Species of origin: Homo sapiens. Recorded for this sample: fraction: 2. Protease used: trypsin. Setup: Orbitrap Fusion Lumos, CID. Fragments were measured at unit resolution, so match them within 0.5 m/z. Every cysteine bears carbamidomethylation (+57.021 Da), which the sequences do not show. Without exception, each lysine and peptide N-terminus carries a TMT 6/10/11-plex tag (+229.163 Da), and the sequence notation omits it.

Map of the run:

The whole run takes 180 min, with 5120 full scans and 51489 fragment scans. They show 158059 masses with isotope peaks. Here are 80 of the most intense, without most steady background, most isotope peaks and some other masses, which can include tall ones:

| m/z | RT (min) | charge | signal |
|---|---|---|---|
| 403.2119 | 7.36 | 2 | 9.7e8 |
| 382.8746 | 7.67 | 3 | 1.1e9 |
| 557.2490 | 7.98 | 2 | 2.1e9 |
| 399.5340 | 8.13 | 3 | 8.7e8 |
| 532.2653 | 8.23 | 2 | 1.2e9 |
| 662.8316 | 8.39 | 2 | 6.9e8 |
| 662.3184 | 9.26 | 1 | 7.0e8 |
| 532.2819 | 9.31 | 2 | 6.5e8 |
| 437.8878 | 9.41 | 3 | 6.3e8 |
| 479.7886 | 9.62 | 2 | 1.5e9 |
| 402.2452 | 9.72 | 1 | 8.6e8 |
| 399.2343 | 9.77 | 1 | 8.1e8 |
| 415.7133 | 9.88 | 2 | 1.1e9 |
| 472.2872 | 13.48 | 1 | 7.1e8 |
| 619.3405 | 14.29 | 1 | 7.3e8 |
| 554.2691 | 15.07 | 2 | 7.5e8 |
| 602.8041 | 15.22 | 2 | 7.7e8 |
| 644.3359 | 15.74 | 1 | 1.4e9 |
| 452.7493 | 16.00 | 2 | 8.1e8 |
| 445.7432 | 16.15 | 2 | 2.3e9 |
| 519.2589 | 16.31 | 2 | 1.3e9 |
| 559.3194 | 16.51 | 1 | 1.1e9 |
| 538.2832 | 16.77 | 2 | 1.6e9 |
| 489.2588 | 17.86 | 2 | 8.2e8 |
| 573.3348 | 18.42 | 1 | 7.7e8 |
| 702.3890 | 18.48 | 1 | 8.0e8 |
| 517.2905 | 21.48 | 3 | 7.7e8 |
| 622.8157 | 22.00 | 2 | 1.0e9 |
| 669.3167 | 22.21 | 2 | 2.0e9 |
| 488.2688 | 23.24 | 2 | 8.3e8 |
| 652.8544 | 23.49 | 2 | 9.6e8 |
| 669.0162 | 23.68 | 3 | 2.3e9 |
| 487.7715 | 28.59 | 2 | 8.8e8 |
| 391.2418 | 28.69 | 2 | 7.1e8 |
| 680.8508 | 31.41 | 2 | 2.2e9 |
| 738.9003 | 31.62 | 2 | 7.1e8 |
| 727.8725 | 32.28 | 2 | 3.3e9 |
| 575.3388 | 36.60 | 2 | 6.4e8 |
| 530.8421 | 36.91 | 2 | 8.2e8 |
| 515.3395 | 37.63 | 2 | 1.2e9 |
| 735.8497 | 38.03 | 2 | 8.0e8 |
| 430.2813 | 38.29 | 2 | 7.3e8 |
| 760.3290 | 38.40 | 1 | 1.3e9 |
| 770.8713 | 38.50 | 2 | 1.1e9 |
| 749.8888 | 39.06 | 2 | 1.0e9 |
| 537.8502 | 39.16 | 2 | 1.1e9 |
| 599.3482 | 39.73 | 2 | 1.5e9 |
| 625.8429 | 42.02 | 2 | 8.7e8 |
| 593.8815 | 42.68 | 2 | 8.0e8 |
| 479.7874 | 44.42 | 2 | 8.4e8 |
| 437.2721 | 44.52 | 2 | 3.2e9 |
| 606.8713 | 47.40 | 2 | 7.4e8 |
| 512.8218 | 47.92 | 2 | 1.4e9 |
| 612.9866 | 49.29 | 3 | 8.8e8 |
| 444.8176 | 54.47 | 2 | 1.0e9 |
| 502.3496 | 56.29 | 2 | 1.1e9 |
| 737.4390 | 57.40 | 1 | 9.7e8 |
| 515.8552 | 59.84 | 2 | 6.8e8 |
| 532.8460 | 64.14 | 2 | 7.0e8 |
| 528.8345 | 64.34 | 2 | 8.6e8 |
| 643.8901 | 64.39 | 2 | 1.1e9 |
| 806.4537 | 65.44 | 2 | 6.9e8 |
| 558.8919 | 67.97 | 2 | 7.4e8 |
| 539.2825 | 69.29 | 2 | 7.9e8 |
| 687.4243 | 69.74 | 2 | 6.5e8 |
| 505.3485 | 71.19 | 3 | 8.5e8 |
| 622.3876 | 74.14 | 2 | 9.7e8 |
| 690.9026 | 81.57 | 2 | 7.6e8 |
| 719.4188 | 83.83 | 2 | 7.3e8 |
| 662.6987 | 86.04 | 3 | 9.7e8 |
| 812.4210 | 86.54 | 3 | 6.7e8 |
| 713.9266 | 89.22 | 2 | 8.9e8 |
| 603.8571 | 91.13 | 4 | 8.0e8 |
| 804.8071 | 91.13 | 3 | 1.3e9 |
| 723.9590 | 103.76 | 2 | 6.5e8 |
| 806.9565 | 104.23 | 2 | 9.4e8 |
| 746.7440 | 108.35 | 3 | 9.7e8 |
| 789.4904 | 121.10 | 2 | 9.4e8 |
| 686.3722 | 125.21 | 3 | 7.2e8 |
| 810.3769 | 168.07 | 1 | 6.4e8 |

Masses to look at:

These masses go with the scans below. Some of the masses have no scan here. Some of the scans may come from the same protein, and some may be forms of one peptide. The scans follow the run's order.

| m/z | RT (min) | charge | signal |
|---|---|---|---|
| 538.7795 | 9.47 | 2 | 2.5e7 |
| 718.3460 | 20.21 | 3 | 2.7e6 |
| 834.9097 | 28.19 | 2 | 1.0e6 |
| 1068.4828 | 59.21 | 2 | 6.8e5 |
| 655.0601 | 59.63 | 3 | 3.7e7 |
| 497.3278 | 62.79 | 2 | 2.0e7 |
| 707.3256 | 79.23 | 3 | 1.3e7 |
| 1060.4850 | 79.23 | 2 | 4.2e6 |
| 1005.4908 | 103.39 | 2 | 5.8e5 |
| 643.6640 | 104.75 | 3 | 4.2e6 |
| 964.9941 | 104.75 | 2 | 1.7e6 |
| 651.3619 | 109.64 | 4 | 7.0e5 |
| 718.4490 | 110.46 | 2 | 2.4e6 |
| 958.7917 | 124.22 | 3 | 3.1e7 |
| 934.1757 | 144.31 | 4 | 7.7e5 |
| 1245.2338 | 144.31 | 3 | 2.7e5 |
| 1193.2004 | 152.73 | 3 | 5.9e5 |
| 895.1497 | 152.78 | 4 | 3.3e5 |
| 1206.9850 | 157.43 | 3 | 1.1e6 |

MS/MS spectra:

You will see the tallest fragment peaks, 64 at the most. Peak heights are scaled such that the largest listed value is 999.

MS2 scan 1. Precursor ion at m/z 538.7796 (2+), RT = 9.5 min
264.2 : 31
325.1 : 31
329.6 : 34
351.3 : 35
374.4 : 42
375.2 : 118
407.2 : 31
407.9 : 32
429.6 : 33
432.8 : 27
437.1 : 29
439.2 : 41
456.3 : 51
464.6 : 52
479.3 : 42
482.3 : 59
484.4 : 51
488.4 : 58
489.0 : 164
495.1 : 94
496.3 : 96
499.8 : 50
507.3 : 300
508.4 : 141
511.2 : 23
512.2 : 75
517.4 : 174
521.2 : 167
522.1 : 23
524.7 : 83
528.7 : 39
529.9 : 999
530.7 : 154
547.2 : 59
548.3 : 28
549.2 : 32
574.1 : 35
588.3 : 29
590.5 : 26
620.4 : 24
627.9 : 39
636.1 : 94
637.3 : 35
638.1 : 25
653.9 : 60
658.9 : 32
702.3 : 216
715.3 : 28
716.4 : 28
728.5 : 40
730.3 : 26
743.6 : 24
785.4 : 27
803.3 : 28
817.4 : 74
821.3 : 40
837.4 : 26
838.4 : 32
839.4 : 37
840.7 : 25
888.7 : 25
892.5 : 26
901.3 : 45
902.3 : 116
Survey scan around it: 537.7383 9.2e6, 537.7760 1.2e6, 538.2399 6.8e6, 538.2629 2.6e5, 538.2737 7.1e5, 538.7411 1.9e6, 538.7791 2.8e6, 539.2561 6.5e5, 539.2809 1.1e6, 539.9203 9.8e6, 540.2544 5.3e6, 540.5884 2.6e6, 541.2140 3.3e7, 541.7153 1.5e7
Assignment: GNEGDTVR - 0.80
From: Zinc finger protein 638 (ZNF638, Q14966), if the peptide is right
Ions assigned:
m/z 375.2: y_3
m/z 547.2: y_5
m/z 702.3: b_5
m/z 803.3: b_6
m/z 902.3: b_7
m/z 512.2: b_3-H2O
m/z 785.4: b_6-H2O
m/z 529.9: prec-H2O(2+)
m/z 548.3: y_5+i

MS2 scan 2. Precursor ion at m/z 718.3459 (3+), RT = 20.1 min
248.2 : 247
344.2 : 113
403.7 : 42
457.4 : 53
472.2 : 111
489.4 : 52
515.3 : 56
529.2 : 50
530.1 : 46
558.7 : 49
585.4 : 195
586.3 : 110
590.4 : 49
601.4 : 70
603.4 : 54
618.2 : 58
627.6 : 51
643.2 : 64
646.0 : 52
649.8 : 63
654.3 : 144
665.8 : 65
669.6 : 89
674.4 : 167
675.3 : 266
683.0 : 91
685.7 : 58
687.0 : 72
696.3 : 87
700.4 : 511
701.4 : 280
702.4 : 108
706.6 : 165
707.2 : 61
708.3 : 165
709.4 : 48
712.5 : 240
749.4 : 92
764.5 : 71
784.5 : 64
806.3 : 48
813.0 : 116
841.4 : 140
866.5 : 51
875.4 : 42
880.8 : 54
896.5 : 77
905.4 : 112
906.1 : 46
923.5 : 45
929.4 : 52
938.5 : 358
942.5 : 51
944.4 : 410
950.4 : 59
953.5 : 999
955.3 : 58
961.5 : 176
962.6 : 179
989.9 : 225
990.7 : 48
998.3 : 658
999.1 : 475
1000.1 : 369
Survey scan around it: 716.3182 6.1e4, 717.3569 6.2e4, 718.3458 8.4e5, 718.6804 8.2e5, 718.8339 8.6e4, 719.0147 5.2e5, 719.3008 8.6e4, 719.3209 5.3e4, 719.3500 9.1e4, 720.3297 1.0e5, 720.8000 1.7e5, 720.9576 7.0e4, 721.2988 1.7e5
Assignment: no confident match

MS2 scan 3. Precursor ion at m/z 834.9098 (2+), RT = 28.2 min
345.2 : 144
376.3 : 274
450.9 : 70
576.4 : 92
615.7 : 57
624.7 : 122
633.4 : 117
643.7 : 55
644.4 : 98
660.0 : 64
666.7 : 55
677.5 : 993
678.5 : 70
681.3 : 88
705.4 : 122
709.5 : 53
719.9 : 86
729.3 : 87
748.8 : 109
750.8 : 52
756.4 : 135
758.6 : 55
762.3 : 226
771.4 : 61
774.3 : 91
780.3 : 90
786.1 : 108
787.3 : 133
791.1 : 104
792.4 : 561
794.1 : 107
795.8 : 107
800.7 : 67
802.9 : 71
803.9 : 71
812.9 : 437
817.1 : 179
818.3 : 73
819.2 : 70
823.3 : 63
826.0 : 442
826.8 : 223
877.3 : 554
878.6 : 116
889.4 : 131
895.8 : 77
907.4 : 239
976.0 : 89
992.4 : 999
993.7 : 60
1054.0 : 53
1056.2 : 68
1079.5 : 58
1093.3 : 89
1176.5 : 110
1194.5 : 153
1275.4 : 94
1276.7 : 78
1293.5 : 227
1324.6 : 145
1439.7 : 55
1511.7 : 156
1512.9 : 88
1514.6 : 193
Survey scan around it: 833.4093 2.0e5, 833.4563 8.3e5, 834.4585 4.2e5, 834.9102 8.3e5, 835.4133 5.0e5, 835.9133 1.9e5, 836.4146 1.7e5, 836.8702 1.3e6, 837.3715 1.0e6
Assignment: DCQEDDTTVK - 0.99
From: Protein DBF4 homolog A (DBF4, Q9UBU7)
Ions assigned:
m/z 376.3: y_1
m/z 576.4: y_3
m/z 677.5: y_4
m/z 792.4: y_5
m/z 907.4: y_6
m/z 1324.6: y_9
m/z 345.2: b_1
m/z 633.4: b_3
m/z 762.3: b_4
m/z 877.3: b_5
m/z 992.4: b_6
m/z 1093.3: b_7
m/z 1194.5: b_8
m/z 1293.5: b_9
m/z 889.4: y_6-H2O
m/z 1176.5: b_8-H2O
m/z 1275.4: b_9-H2O
m/z 826.0: prec-H2O(2+)
m/z 678.5: y_4+i

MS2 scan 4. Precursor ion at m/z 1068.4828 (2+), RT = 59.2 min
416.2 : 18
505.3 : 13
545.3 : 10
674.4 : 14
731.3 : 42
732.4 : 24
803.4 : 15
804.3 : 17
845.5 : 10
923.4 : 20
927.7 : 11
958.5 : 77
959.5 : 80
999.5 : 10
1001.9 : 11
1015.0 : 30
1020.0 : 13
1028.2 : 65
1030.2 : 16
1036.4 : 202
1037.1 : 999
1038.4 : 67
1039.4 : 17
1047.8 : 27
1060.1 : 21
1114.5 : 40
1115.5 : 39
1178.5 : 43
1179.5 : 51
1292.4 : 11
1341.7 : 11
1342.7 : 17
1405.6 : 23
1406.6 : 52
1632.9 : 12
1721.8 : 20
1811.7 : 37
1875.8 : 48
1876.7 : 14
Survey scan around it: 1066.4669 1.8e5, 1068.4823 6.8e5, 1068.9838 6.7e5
Assignment: ADEEEM[Oxidation]LDNLPEAGDSR - 0.90
From: Ubiquitin-conjugating enzyme E2 T (UBE2T, Q9NPD8)
Ions assigned:
m/z 505.3: y_5
m/z 731.3: y_7
m/z 958.5: y_9
m/z 545.3: b_3
m/z 803.4: b_5
m/z 1178.5: b_8
m/z 1405.6: b_10
m/z 732.4: y_7+i

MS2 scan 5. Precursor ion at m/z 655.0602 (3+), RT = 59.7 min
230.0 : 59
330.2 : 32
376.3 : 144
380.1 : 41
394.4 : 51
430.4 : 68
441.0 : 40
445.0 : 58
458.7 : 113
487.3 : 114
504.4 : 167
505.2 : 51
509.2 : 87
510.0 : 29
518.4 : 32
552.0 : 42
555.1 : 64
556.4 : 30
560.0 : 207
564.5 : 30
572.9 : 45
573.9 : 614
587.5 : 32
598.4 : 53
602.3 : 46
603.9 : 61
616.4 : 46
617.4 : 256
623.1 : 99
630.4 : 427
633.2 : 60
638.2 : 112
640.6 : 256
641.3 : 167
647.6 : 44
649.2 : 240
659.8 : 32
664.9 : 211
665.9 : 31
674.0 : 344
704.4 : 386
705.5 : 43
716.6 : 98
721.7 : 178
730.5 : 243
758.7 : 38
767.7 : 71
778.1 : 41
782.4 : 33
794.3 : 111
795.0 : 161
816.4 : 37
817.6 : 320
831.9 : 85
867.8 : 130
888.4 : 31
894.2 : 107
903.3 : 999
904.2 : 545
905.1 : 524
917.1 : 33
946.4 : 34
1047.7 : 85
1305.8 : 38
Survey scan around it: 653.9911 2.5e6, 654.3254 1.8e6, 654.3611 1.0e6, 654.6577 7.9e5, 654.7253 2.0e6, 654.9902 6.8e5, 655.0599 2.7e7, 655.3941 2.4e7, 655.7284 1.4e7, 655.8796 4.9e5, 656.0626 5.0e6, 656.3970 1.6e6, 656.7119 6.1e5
Assignment: AEKETELSLQK - 0.99
From: Tripartite motif-containing protein 29 (TRIM29, Q14134)
Ions assigned:
m/z 376.3: y_1
m/z 504.4: y_2
m/z 617.4: y_3
m/z 704.4: y_4
m/z 817.6: y_5
m/z 1047.7: y_7
m/z 767.7: y_9(2+)
m/z 831.9: y_10(2+)
m/z 430.4: b_2
m/z 394.4: b_3(2+)
m/z 458.7: b_4(2+)
m/z 509.2: b_5(2+)
m/z 573.9: b_6(2+)
m/z 630.4: b_7(2+)
m/z 674.0: b_8(2+)
m/z 730.5: b_9(2+)
m/z 794.3: b_10(2+)
m/z 487.3: y_2-NH3
m/z 664.9: b_8-H2O(2+)
m/z 721.7: b_9-H2O(2+)
m/z 649.2: prec-H2O(3+)
m/z 505.2: y_2+i
m/z 705.5: y_4+i

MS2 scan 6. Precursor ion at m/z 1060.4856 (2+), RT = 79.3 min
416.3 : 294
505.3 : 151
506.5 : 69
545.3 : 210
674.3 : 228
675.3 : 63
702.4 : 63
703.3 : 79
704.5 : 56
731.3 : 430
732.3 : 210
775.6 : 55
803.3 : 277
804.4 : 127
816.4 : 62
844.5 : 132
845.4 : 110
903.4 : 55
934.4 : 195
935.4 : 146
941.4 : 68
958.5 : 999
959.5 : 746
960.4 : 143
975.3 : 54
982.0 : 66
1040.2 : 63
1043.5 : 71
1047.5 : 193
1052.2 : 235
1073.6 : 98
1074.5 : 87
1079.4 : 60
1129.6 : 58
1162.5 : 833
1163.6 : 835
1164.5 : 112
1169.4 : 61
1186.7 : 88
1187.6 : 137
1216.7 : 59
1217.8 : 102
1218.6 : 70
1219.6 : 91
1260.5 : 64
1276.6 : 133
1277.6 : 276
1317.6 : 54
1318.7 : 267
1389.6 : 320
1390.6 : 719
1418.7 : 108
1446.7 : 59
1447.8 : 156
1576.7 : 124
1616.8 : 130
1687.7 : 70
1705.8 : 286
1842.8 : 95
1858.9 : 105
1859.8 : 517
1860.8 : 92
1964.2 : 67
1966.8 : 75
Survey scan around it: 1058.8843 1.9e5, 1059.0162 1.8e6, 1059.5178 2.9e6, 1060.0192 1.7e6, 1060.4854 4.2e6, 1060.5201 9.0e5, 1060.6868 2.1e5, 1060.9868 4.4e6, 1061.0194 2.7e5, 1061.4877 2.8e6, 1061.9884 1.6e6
Relative to scan 4, this peptide measures about 15.99 Da lighter. Shared peaks include scan 4's b_3, b_5, y_5, y_7 and y_9. Shifted by that mass: scan 4's b_8 to 1162.5, b_10 to 1389.6.
Assignment: ADEEEMLDNLPEAGDSR - 0.99
From: Ubiquitin-conjugating enzyme E2 T (UBE2T, Q9NPD8)
Ions assigned:
m/z 505.3: y_5
m/z 731.3: y_7
m/z 844.5: y_8
m/z 958.5: y_9
m/z 1073.6: y_10
m/z 1186.7: y_11
m/z 1317.6: y_12
m/z 1446.7: y_13
m/z 416.3: b_2
m/z 545.3: b_3
m/z 674.3: b_4
m/z 803.3: b_5
m/z 934.4: b_6
m/z 1047.5: b_7
m/z 1162.5: b_8
m/z 1276.6: b_9
m/z 1389.6: b_10
m/z 1858.9: b_15
m/z 941.4: y_9-NH3
m/z 1687.7: y_15-NH3
m/z 675.3: b_4+i
m/z 732.3: y_7+i
m/z 804.4: b_5+i
m/z 935.4: b_6+i
m/z 959.5: y_9+i

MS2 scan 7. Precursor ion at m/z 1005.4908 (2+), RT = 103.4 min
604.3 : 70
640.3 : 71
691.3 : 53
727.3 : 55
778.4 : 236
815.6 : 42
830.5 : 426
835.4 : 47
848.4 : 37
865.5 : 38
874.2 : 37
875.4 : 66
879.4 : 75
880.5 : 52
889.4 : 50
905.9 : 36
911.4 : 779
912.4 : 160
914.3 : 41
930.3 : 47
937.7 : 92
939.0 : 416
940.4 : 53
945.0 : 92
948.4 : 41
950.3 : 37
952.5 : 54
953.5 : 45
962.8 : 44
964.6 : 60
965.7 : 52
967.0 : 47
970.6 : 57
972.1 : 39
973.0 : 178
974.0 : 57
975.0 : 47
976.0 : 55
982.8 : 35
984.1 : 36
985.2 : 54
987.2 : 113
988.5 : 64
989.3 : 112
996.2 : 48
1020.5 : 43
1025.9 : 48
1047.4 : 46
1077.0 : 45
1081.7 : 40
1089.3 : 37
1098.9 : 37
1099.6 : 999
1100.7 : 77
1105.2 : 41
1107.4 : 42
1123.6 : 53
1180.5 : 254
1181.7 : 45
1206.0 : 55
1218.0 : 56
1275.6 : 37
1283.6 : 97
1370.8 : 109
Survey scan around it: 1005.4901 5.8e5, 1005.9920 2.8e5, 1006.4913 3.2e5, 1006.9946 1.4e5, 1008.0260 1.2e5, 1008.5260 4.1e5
Assignment: ILDQMPATPSSPM[Oxidation]YVD - 0.90
From: Dual specificity mitogen-activated protein kinase kinase 4 (MAP2K4, P45985)
Ions assigned:
m/z 640.3: y_5
m/z 727.3: y_6
m/z 911.4: y_8
m/z 1180.5: y_11
m/z 830.5: b_5
m/z 1099.6: b_8
m/z 1283.6: b_10
m/z 1370.8: b_11
m/z 970.6: a_7
m/z 912.4: y_8+i
m/z 1100.7: b_8+i

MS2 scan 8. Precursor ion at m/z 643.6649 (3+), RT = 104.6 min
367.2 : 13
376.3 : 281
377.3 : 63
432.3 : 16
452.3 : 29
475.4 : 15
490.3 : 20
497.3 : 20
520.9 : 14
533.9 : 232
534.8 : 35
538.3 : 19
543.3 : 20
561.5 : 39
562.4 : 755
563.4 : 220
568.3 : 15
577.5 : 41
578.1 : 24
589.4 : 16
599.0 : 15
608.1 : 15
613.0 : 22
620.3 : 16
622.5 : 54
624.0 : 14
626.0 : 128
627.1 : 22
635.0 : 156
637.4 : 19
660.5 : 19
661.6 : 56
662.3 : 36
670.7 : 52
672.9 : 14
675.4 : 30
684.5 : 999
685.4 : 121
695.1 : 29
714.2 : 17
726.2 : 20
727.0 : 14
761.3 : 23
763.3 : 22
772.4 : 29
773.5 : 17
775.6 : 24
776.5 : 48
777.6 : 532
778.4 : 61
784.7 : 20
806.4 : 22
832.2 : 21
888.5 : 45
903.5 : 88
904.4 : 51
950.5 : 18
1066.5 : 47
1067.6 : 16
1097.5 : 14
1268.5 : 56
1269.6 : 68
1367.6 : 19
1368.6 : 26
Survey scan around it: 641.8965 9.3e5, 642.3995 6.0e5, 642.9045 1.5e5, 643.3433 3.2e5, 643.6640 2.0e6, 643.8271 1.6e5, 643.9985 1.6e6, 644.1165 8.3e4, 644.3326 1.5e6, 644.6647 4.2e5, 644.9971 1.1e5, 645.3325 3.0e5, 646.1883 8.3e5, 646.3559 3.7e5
Assignment: QGLDEMYSDVWK - 0.99
From: RUN and FYVE domain-containing protein 1 (RUFY1, Q96T51)
Ions assigned:
m/z 376.3: y_1
m/z 562.4: y_2
m/z 776.5: y_4
m/z 772.4: b_5
m/z 903.5: b_6
m/z 452.3: b_6(2+)
m/z 1066.5: b_7
m/z 533.9: b_7(2+)
m/z 577.5: b_8(2+)
m/z 1268.5: b_9
m/z 1367.6: b_10
m/z 684.5: b_10(2+)
m/z 777.6: b_11(2+)
m/z 1269.6: y_8-NH3
m/z 626.0: b_9-H2O(2+)
m/z 675.4: b_10-H2O(2+)
m/z 635.0: b_9(2+) or y_8-H2O(2+)
m/z 377.3: y_1+i
m/z 563.4: y_2+i
m/z 773.5: b_5+i
m/z 904.4: b_6+i
m/z 1067.6: b_7+i

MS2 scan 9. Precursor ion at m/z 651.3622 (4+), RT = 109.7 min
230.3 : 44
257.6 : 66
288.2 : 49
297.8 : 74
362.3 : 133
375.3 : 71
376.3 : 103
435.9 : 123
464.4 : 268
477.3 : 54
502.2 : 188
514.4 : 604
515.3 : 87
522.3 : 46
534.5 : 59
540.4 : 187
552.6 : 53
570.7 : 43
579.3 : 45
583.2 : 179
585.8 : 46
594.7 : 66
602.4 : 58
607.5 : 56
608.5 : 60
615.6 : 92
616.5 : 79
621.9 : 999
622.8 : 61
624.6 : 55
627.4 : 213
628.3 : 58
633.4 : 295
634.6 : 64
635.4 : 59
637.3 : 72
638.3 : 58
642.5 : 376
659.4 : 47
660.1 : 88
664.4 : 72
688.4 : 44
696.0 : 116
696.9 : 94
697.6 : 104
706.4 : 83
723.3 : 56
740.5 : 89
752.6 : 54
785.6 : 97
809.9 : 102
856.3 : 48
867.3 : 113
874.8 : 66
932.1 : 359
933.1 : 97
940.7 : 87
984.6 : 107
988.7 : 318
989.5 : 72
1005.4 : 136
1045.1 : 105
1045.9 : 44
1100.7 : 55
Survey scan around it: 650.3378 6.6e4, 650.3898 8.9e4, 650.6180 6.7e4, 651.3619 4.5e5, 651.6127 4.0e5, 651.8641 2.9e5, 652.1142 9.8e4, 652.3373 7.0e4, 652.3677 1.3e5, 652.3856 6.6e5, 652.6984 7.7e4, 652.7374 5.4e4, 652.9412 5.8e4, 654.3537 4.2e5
Assignment: HVQEFYKLDEDIIPELR - 0.99
From: Zinc finger MYM-type protein 1 (ZMYM1, Q5SVZ6)
Ions assigned:
m/z 288.2: y_2
m/z 514.4: y_4
m/z 627.4: y_5
m/z 740.5: y_6
m/z 984.6: y_8
m/z 785.6: y_11(2+)
m/z 867.3: y_12(2+)
m/z 940.7: y_13(2+)
m/z 1005.4: y_14(2+)
m/z 297.8: b_3(2+)
m/z 362.3: b_4(2+)
m/z 435.9: b_5(2+)
m/z 696.0: b_7(2+)
m/z 752.6: b_8(2+)
m/z 502.2: b_8(3+)
m/z 809.9: b_9(2+)
m/z 540.4: b_9(3+)
m/z 874.8: b_10(2+)
m/z 932.1: b_11(2+)
m/z 621.9: b_11(3+)
m/z 988.7: b_12(2+)
m/z 1045.1: b_13(2+)
m/z 706.4: b_4-NH3
m/z 515.3: y_4+i
m/z 628.3: y_5+i

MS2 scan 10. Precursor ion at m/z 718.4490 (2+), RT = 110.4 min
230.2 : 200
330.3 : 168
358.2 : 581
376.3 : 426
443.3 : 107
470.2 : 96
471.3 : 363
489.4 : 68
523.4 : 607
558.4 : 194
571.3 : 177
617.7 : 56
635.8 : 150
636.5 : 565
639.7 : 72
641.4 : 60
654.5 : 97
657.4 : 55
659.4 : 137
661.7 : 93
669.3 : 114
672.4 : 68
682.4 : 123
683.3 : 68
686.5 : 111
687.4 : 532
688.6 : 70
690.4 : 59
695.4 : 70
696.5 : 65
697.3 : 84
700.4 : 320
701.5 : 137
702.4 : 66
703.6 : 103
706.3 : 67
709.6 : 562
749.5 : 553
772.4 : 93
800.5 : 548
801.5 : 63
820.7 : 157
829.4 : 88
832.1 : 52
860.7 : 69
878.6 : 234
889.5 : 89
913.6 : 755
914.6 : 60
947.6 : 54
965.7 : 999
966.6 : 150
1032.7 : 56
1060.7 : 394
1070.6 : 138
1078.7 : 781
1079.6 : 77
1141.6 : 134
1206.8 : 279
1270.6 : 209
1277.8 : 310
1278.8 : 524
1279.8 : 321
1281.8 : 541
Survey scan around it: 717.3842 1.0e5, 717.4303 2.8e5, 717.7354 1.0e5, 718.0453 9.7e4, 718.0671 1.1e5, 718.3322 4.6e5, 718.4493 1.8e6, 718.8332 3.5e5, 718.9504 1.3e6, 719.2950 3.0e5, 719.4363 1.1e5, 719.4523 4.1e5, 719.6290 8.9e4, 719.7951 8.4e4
Assignment: QISELLFK - 0.99
From: Zinc finger MYM-type protein 1 (ZMYM1, Q5SVZ6)
Ions assigned:
m/z 376.3: y_1
m/z 523.4: y_2
m/z 636.5: y_3
m/z 749.5: y_4
m/z 878.6: y_5
m/z 965.7: y_6
m/z 1078.7: y_7
m/z 358.2: b_1
m/z 471.3: b_2
m/z 558.4: b_3
m/z 687.4: b_4
m/z 800.5: b_5
m/z 913.6: b_6
m/z 1060.7: b_7
m/z 860.7: y_5-H2O
m/z 947.6: y_6-H2O
m/z 669.3: b_4-H2O
m/z 330.3: a_1
m/z 443.3: a_2
m/z 659.4: a_4
m/z 772.4: a_5
m/z 1032.7: a_7
m/z 709.6: prec-H2O(2+)
m/z 801.5: b_5+i
m/z 914.6: b_6+i
m/z 966.6: y_6+i
m/z 1079.6: y_7+i

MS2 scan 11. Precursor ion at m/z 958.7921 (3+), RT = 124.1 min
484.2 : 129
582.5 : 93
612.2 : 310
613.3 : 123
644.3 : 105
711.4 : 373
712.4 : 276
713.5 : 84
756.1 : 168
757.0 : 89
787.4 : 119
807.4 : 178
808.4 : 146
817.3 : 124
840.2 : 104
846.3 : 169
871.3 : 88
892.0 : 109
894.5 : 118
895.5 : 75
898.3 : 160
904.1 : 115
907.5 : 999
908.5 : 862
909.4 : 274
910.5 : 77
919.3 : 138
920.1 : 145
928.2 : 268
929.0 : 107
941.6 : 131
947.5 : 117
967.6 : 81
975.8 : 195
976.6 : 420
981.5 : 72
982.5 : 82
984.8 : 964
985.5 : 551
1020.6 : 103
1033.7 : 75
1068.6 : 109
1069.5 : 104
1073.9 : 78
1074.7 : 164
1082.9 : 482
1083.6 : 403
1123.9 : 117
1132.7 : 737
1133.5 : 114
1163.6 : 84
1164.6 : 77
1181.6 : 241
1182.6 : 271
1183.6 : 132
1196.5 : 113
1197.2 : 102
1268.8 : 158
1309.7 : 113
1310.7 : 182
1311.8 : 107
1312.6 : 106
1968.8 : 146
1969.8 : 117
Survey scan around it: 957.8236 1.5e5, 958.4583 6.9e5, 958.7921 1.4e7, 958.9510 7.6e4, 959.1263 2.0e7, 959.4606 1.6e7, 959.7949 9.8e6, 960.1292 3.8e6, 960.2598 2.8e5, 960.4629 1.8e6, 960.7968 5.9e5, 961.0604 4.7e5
Assignment: VWEYSSSIQNSDNDLPVVQGSSSF - 0.99
From: Tripartite motif-containing protein 29 (TRIM29, Q14134)
Ions assigned:
m/z 484.2: y_5
m/z 612.2: y_6
m/z 711.4: y_7
m/z 907.5: y_9
m/z 1020.6: y_10
m/z 644.3: b_3
m/z 807.4: b_4
m/z 894.5: b_5
m/z 981.5: b_6
m/z 1068.6: b_7
m/z 1181.6: b_8
m/z 1309.7: b_9
m/z 756.1: b_11(2+)
m/z 928.2: b_14(2+)
m/z 984.8: b_15(2+)
m/z 1082.9: b_17(2+)
m/z 1196.5: b_19(2+)
m/z 1163.6: b_8-H2O
m/z 613.3: y_6+i
m/z 895.5: b_5+i
m/z 1164.6: b_8-H2O+i

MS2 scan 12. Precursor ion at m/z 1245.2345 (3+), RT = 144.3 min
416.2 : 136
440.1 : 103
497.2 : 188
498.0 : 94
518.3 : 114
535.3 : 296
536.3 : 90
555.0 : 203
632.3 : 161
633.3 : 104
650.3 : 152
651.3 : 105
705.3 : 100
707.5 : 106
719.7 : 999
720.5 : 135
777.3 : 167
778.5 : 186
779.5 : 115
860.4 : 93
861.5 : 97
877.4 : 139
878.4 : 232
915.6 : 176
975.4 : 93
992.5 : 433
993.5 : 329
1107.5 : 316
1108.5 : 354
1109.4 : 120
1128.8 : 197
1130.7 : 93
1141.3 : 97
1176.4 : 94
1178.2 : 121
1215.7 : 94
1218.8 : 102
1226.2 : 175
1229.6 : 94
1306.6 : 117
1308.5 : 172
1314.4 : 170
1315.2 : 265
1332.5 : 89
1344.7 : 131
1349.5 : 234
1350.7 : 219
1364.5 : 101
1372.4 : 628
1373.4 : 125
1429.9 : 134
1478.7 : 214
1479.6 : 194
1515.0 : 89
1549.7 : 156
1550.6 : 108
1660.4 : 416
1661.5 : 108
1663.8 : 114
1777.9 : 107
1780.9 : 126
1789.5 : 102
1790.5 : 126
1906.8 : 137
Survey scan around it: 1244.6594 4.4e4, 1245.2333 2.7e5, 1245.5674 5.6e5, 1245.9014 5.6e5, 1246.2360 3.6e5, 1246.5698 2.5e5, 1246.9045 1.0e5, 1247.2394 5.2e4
Assignment: ADYQAVDDEIEANLEEFDISEDDIDDGFRR - 0.99
From: Calpain-2 catalytic subunit (CAPN2, P17655)
Ions assigned:
m/z 535.3: y_4
m/z 650.3: y_5
m/z 878.4: y_7
m/z 1108.5: y_9
m/z 555.0: y_9(2+)
m/z 719.7: y_12(2+)
m/z 1128.8: y_19(2+)
m/z 1314.4: y_22(2+)
m/z 416.2: b_2
m/z 778.5: b_5
m/z 877.4: b_6
m/z 992.5: b_7
m/z 1107.5: b_8
m/z 1349.5: b_10
m/z 1478.7: b_11
m/z 1549.7: b_12
m/z 1663.8: b_13
m/z 518.3: y_4-NH3
m/z 632.3: y_5-H2O
m/z 1306.6: y_11-H2O
m/z 1332.5: b_10-NH3
m/z 497.2: y_8(2+) or b_7(2+)
m/z 860.4: b_6-NH3 or y_7-H2O
m/z 975.4: b_7-NH3 or y_8-H2O
m/z 536.3: y_4+i
m/z 779.5: b_5+i
m/z 1109.4: y_9+i
m/z 1479.6: b_11+i
m/z 1550.6: b_12+i

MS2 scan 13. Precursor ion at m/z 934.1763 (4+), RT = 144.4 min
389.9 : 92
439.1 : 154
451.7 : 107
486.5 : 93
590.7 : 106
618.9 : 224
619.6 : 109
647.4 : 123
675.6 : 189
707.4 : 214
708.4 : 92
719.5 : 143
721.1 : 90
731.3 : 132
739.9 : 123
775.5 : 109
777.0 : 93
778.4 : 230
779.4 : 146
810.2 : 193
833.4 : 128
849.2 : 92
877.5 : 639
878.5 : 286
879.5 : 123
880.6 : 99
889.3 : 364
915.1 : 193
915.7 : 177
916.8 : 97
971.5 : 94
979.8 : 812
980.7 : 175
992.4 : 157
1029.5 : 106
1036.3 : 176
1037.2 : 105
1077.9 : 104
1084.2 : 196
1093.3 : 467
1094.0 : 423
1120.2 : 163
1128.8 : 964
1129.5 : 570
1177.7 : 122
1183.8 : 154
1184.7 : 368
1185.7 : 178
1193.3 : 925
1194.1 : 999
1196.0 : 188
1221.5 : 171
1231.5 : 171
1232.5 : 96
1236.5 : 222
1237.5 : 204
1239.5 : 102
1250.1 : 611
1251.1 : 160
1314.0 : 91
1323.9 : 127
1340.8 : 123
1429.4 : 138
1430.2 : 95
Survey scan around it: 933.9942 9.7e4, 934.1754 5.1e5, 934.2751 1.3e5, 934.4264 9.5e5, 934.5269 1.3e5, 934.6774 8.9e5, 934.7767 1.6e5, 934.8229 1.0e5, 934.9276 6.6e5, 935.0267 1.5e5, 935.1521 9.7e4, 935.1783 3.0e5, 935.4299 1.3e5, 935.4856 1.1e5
The same neutral mass as scan 12, in a different charge state and at about the same time. The peaks in common include scan 12's b_5, b_6, b_7, y_12(2+) and y_19(2+).
Assignment: ADYQAVDDEIEANLEEFDISEDDIDDGFRR - 0.99
From: Calpain-2 catalytic subunit (CAPN2, P17655)
Ions assigned:
m/z 719.5: y_12(2+)
m/z 777.0: y_13(2+)
m/z 979.8: y_16(2+)
m/z 1036.3: y_17(2+)
m/z 1093.3: y_18(2+)
m/z 1128.8: y_19(2+)
m/z 1193.3: y_20(2+)
m/z 1429.4: y_24(2+)
m/z 707.4: b_4
m/z 778.4: b_5
m/z 877.5: b_6
m/z 992.4: b_7
m/z 1236.5: b_9
m/z 1084.2: y_18-H2O(2+)
m/z 915.1: y_15(2+) or y_23(3+)
m/z 1314.0: b_21(2+) or y_22(2+)
m/z 708.4: b_4+i
m/z 779.4: b_5+i

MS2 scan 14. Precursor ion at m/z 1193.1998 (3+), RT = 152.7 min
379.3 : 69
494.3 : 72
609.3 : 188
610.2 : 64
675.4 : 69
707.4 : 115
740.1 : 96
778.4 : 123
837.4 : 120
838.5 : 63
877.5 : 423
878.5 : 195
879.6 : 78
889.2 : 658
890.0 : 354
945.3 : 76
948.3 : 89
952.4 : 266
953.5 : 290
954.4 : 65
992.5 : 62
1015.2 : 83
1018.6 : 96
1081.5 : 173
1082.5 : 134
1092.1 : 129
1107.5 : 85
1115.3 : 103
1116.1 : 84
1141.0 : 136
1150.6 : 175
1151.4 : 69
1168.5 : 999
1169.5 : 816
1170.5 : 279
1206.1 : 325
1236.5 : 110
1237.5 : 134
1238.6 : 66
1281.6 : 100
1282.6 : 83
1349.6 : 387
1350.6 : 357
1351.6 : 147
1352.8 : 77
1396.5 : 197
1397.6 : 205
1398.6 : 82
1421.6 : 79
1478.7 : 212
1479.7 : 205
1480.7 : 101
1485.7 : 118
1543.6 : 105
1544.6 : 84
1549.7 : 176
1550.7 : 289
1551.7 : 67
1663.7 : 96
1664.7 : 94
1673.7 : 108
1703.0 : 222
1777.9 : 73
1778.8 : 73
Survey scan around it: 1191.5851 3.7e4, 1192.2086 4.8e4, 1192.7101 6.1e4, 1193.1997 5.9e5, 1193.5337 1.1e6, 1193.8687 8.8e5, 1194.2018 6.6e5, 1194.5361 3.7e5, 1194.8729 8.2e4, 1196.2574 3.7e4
Compared with scan 13, this peptide measures about 156.10 Da lighter. Shared peaks include that scan's b_4, b_5, b_6, b_7 and b_9. Moved by the same mass, divided by the ion's charge: scan 13's y_18(2+) to 1015.2 (y_17(2+) here), y_20(2+) to 1115.3 (y_19(2+) here).
Assignment: ADYQAVDDEIEANLEEFDISEDDIDDGFR - 0.99
From: Calpain-2 catalytic subunit (CAPN2, P17655)
Ions assigned:
m/z 379.3: y_3
m/z 494.3: y_4
m/z 609.3: y_5
m/z 837.4: y_7
m/z 952.4: y_8
m/z 1081.5: y_9
m/z 1168.5: y_10
m/z 1281.6: y_11
m/z 1396.5: y_12
m/z 1543.6: y_13
m/z 1015.2: y_17(2+)
m/z 1115.3: y_19(2+)
m/z 707.4: b_4
m/z 778.4: b_5
m/z 877.5: b_6
m/z 992.5: b_7
m/z 1107.5: b_8
m/z 1236.5: b_9
m/z 1349.6: b_10
m/z 675.4: b_10(2+)
m/z 1478.7: b_11
m/z 740.1: b_11(2+)
m/z 1549.7: b_12
m/z 1663.7: b_13
m/z 889.2: b_14(2+)
m/z 953.5: b_15(2+)
m/z 610.2: y_5+i
m/z 838.5: y_7+i
m/z 878.5: b_6+i
m/z 1082.5: y_9+i
m/z 1169.5: y_10+i
m/z 1282.6: y_11+i
m/z 1350.6: b_10+i
m/z 1397.6: y_12+i
m/z 1479.7: b_11+i
m/z 1544.6: y_13+i
m/z 1664.7: b_13+i

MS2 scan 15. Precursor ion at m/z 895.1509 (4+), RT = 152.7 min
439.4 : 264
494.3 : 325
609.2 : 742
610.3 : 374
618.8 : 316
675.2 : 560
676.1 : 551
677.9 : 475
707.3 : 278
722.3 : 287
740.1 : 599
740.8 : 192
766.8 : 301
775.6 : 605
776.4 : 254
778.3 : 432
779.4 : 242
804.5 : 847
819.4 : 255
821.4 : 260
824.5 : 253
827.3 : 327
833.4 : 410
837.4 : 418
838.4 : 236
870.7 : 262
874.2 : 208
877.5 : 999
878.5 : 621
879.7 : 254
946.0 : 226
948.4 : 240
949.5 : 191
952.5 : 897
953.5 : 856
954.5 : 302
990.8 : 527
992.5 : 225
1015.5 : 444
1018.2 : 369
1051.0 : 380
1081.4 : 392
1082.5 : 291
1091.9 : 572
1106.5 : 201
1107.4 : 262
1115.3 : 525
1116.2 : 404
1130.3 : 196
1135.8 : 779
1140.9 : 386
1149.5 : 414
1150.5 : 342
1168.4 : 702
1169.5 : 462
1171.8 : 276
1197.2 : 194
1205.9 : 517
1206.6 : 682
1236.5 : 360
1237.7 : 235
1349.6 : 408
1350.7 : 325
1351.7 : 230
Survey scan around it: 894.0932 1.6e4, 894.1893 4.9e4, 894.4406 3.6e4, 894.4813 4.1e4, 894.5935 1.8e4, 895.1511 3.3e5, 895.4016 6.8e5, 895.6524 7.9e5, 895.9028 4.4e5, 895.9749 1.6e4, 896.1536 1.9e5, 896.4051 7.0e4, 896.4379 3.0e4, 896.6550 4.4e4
Same neutral mass as scan 14, at another charge and at about the same time. Recurring here: scan 14's b_10, y_4, y_5, y_7, y_8, y_9, y_10 and y_19(2+).
Assignment: ADYQAVDDEIEANLEEFDISEDDIDDGFR - 0.99
From: Calpain-2 catalytic subunit (CAPN2, P17655)
Ions assigned:
m/z 494.3: y_4
m/z 609.2: y_5
m/z 722.3: y_6
m/z 837.4: y_7
m/z 952.5: y_8
m/z 1081.4: y_9
m/z 1168.4: y_10
m/z 1051.0: y_18(2+)
m/z 1115.3: y_19(2+)
m/z 1171.8: y_20(2+)
m/z 707.3: b_4
m/z 778.3: b_5
m/z 877.5: b_6
m/z 439.4: b_6(2+)
m/z 992.5: b_7
m/z 1107.4: b_8
m/z 1236.5: b_9
m/z 1349.6: b_10
m/z 1018.2: b_16(2+)
m/z 1091.9: b_17(2+)
m/z 1205.9: b_19(2+)
m/z 819.4: y_7-H2O
m/z 610.3: y_5+i
m/z 779.4: b_5+i
m/z 838.4: y_7+i
m/z 878.5: b_6+i
m/z 1082.5: y_9+i
m/z 1169.5: y_10+i
m/z 1237.7: b_9+i
m/z 1350.7: b_10+i

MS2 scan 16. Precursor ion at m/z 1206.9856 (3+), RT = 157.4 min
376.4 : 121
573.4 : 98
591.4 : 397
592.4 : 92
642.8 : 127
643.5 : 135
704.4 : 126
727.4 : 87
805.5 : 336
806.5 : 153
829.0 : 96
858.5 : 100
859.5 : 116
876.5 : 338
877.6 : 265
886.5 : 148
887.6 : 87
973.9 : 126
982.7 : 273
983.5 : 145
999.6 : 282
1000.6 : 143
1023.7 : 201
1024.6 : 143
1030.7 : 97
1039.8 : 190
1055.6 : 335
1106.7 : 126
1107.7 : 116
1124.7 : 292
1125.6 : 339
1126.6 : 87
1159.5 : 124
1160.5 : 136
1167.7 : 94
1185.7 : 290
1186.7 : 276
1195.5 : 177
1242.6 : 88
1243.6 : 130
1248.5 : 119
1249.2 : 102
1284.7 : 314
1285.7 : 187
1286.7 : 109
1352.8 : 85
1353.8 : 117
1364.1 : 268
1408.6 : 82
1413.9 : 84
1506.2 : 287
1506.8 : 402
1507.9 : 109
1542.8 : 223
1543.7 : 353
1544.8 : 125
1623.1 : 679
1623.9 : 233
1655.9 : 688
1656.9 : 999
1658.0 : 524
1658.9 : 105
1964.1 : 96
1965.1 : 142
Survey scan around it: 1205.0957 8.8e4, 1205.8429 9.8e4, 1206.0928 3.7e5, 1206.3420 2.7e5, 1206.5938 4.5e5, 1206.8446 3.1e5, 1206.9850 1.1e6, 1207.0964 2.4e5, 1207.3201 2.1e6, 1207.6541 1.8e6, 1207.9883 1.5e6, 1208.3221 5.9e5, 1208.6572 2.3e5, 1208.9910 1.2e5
Assignment: LVTVDEIGEVEELPLNESADITFATLNTK - 0.99
From: Zinc finger protein 638 (ZNF638, Q14966)
Ions assigned:
m/z 376.4: y_1
m/z 591.4: y_3
m/z 704.4: y_4
m/z 805.5: y_5
m/z 876.5: y_6
m/z 1023.7: y_7
m/z 1124.7: y_8
m/z 1352.8: y_10
m/z 1964.1: y_16
m/z 982.7: y_16(2+)
m/z 886.5: b_6
m/z 999.6: b_7
m/z 1185.7: b_9
m/z 1284.7: b_10
m/z 1413.9: b_11
m/z 1542.8: b_12
m/z 1655.9: b_13
m/z 1248.5: b_21(2+)
m/z 573.4: y_3-H2O
m/z 859.5: y_6-NH3
m/z 1106.7: y_8-H2O
m/z 1167.7: b_9-H2O
m/z 858.5: y_6-H2O or a_6
m/z 592.4: y_3+i
m/z 806.5: y_5+i
m/z 887.6: b_6+i
m/z 1000.6: b_7+i
m/z 1024.6: y_7+i
m/z 1285.7: b_10+i
m/z 1965.1: y_16+i

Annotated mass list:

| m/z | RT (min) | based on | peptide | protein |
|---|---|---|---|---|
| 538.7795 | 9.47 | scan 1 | GNEGDTVR (uncertain) | ZNF638, if the peptide is right |
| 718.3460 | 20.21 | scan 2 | no label | - |
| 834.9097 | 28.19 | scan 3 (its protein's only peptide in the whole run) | DCQEDDTTVK | DBF4 (rests on one peptide) |
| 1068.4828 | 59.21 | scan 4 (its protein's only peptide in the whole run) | ADEEEM[Oxidation]LDNLPEAGDSR | UBE2T (rests on one peptide) |
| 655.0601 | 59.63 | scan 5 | AEKETELSLQK | TRIM29 |
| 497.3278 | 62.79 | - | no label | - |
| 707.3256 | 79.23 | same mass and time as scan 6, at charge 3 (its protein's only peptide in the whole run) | ADEEEMLDNLPEAGDSR | UBE2T (rests on one peptide) |
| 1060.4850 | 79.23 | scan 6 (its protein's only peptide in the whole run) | ADEEEMLDNLPEAGDSR | UBE2T (rests on one peptide) |
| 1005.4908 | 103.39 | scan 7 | ILDQMPATPSSPM[Oxidation]YVD | MAP2K4 |
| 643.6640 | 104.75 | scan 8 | QGLDEMYSDVWK | RUFY1 |
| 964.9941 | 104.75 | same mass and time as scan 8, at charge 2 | QGLDEMYSDVWK | RUFY1 |
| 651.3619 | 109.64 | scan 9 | HVQEFYKLDEDIIPELR | ZMYM1 |
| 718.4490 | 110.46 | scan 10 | QISELLFK | ZMYM1 |
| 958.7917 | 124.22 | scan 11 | VWEYSSSIQNSDNDLPVVQGSSSF | TRIM29 |
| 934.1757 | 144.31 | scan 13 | ADYQAVDDEIEANLEEFDISEDDIDDGFRR | CAPN2 |
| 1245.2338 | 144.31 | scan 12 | ADYQAVDDEIEANLEEFDISEDDIDDGFRR | CAPN2 |
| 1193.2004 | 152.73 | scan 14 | ADYQAVDDEIEANLEEFDISEDDIDDGFR | CAPN2 |
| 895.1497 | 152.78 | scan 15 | ADYQAVDDEIEANLEEFDISEDDIDDGFR | CAPN2 |
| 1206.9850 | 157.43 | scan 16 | LVTVDEIGEVEELPLNESADITFATLNTK | ZNF638 |

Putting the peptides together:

- Scans 5 and 11: 2 peptides of Tripartite motif-containing protein 29 (TRIM29, Q14134). These scans cover residues 265-275 and 516-539 of its 588 residues.
- Scans 9 and 10: 2 peptides of Zinc finger MYM-type protein 1 (ZMYM1, Q5SVZ6). These scans cover residues 993-1000 and 1012-1028 of its 1142 residues.
- Scans 12, 13, 14 and 15: 2 peptides of Calpain-2 catalytic subunit (CAPN2, P17655). These scans cover residues 507-536 of its 700 residues.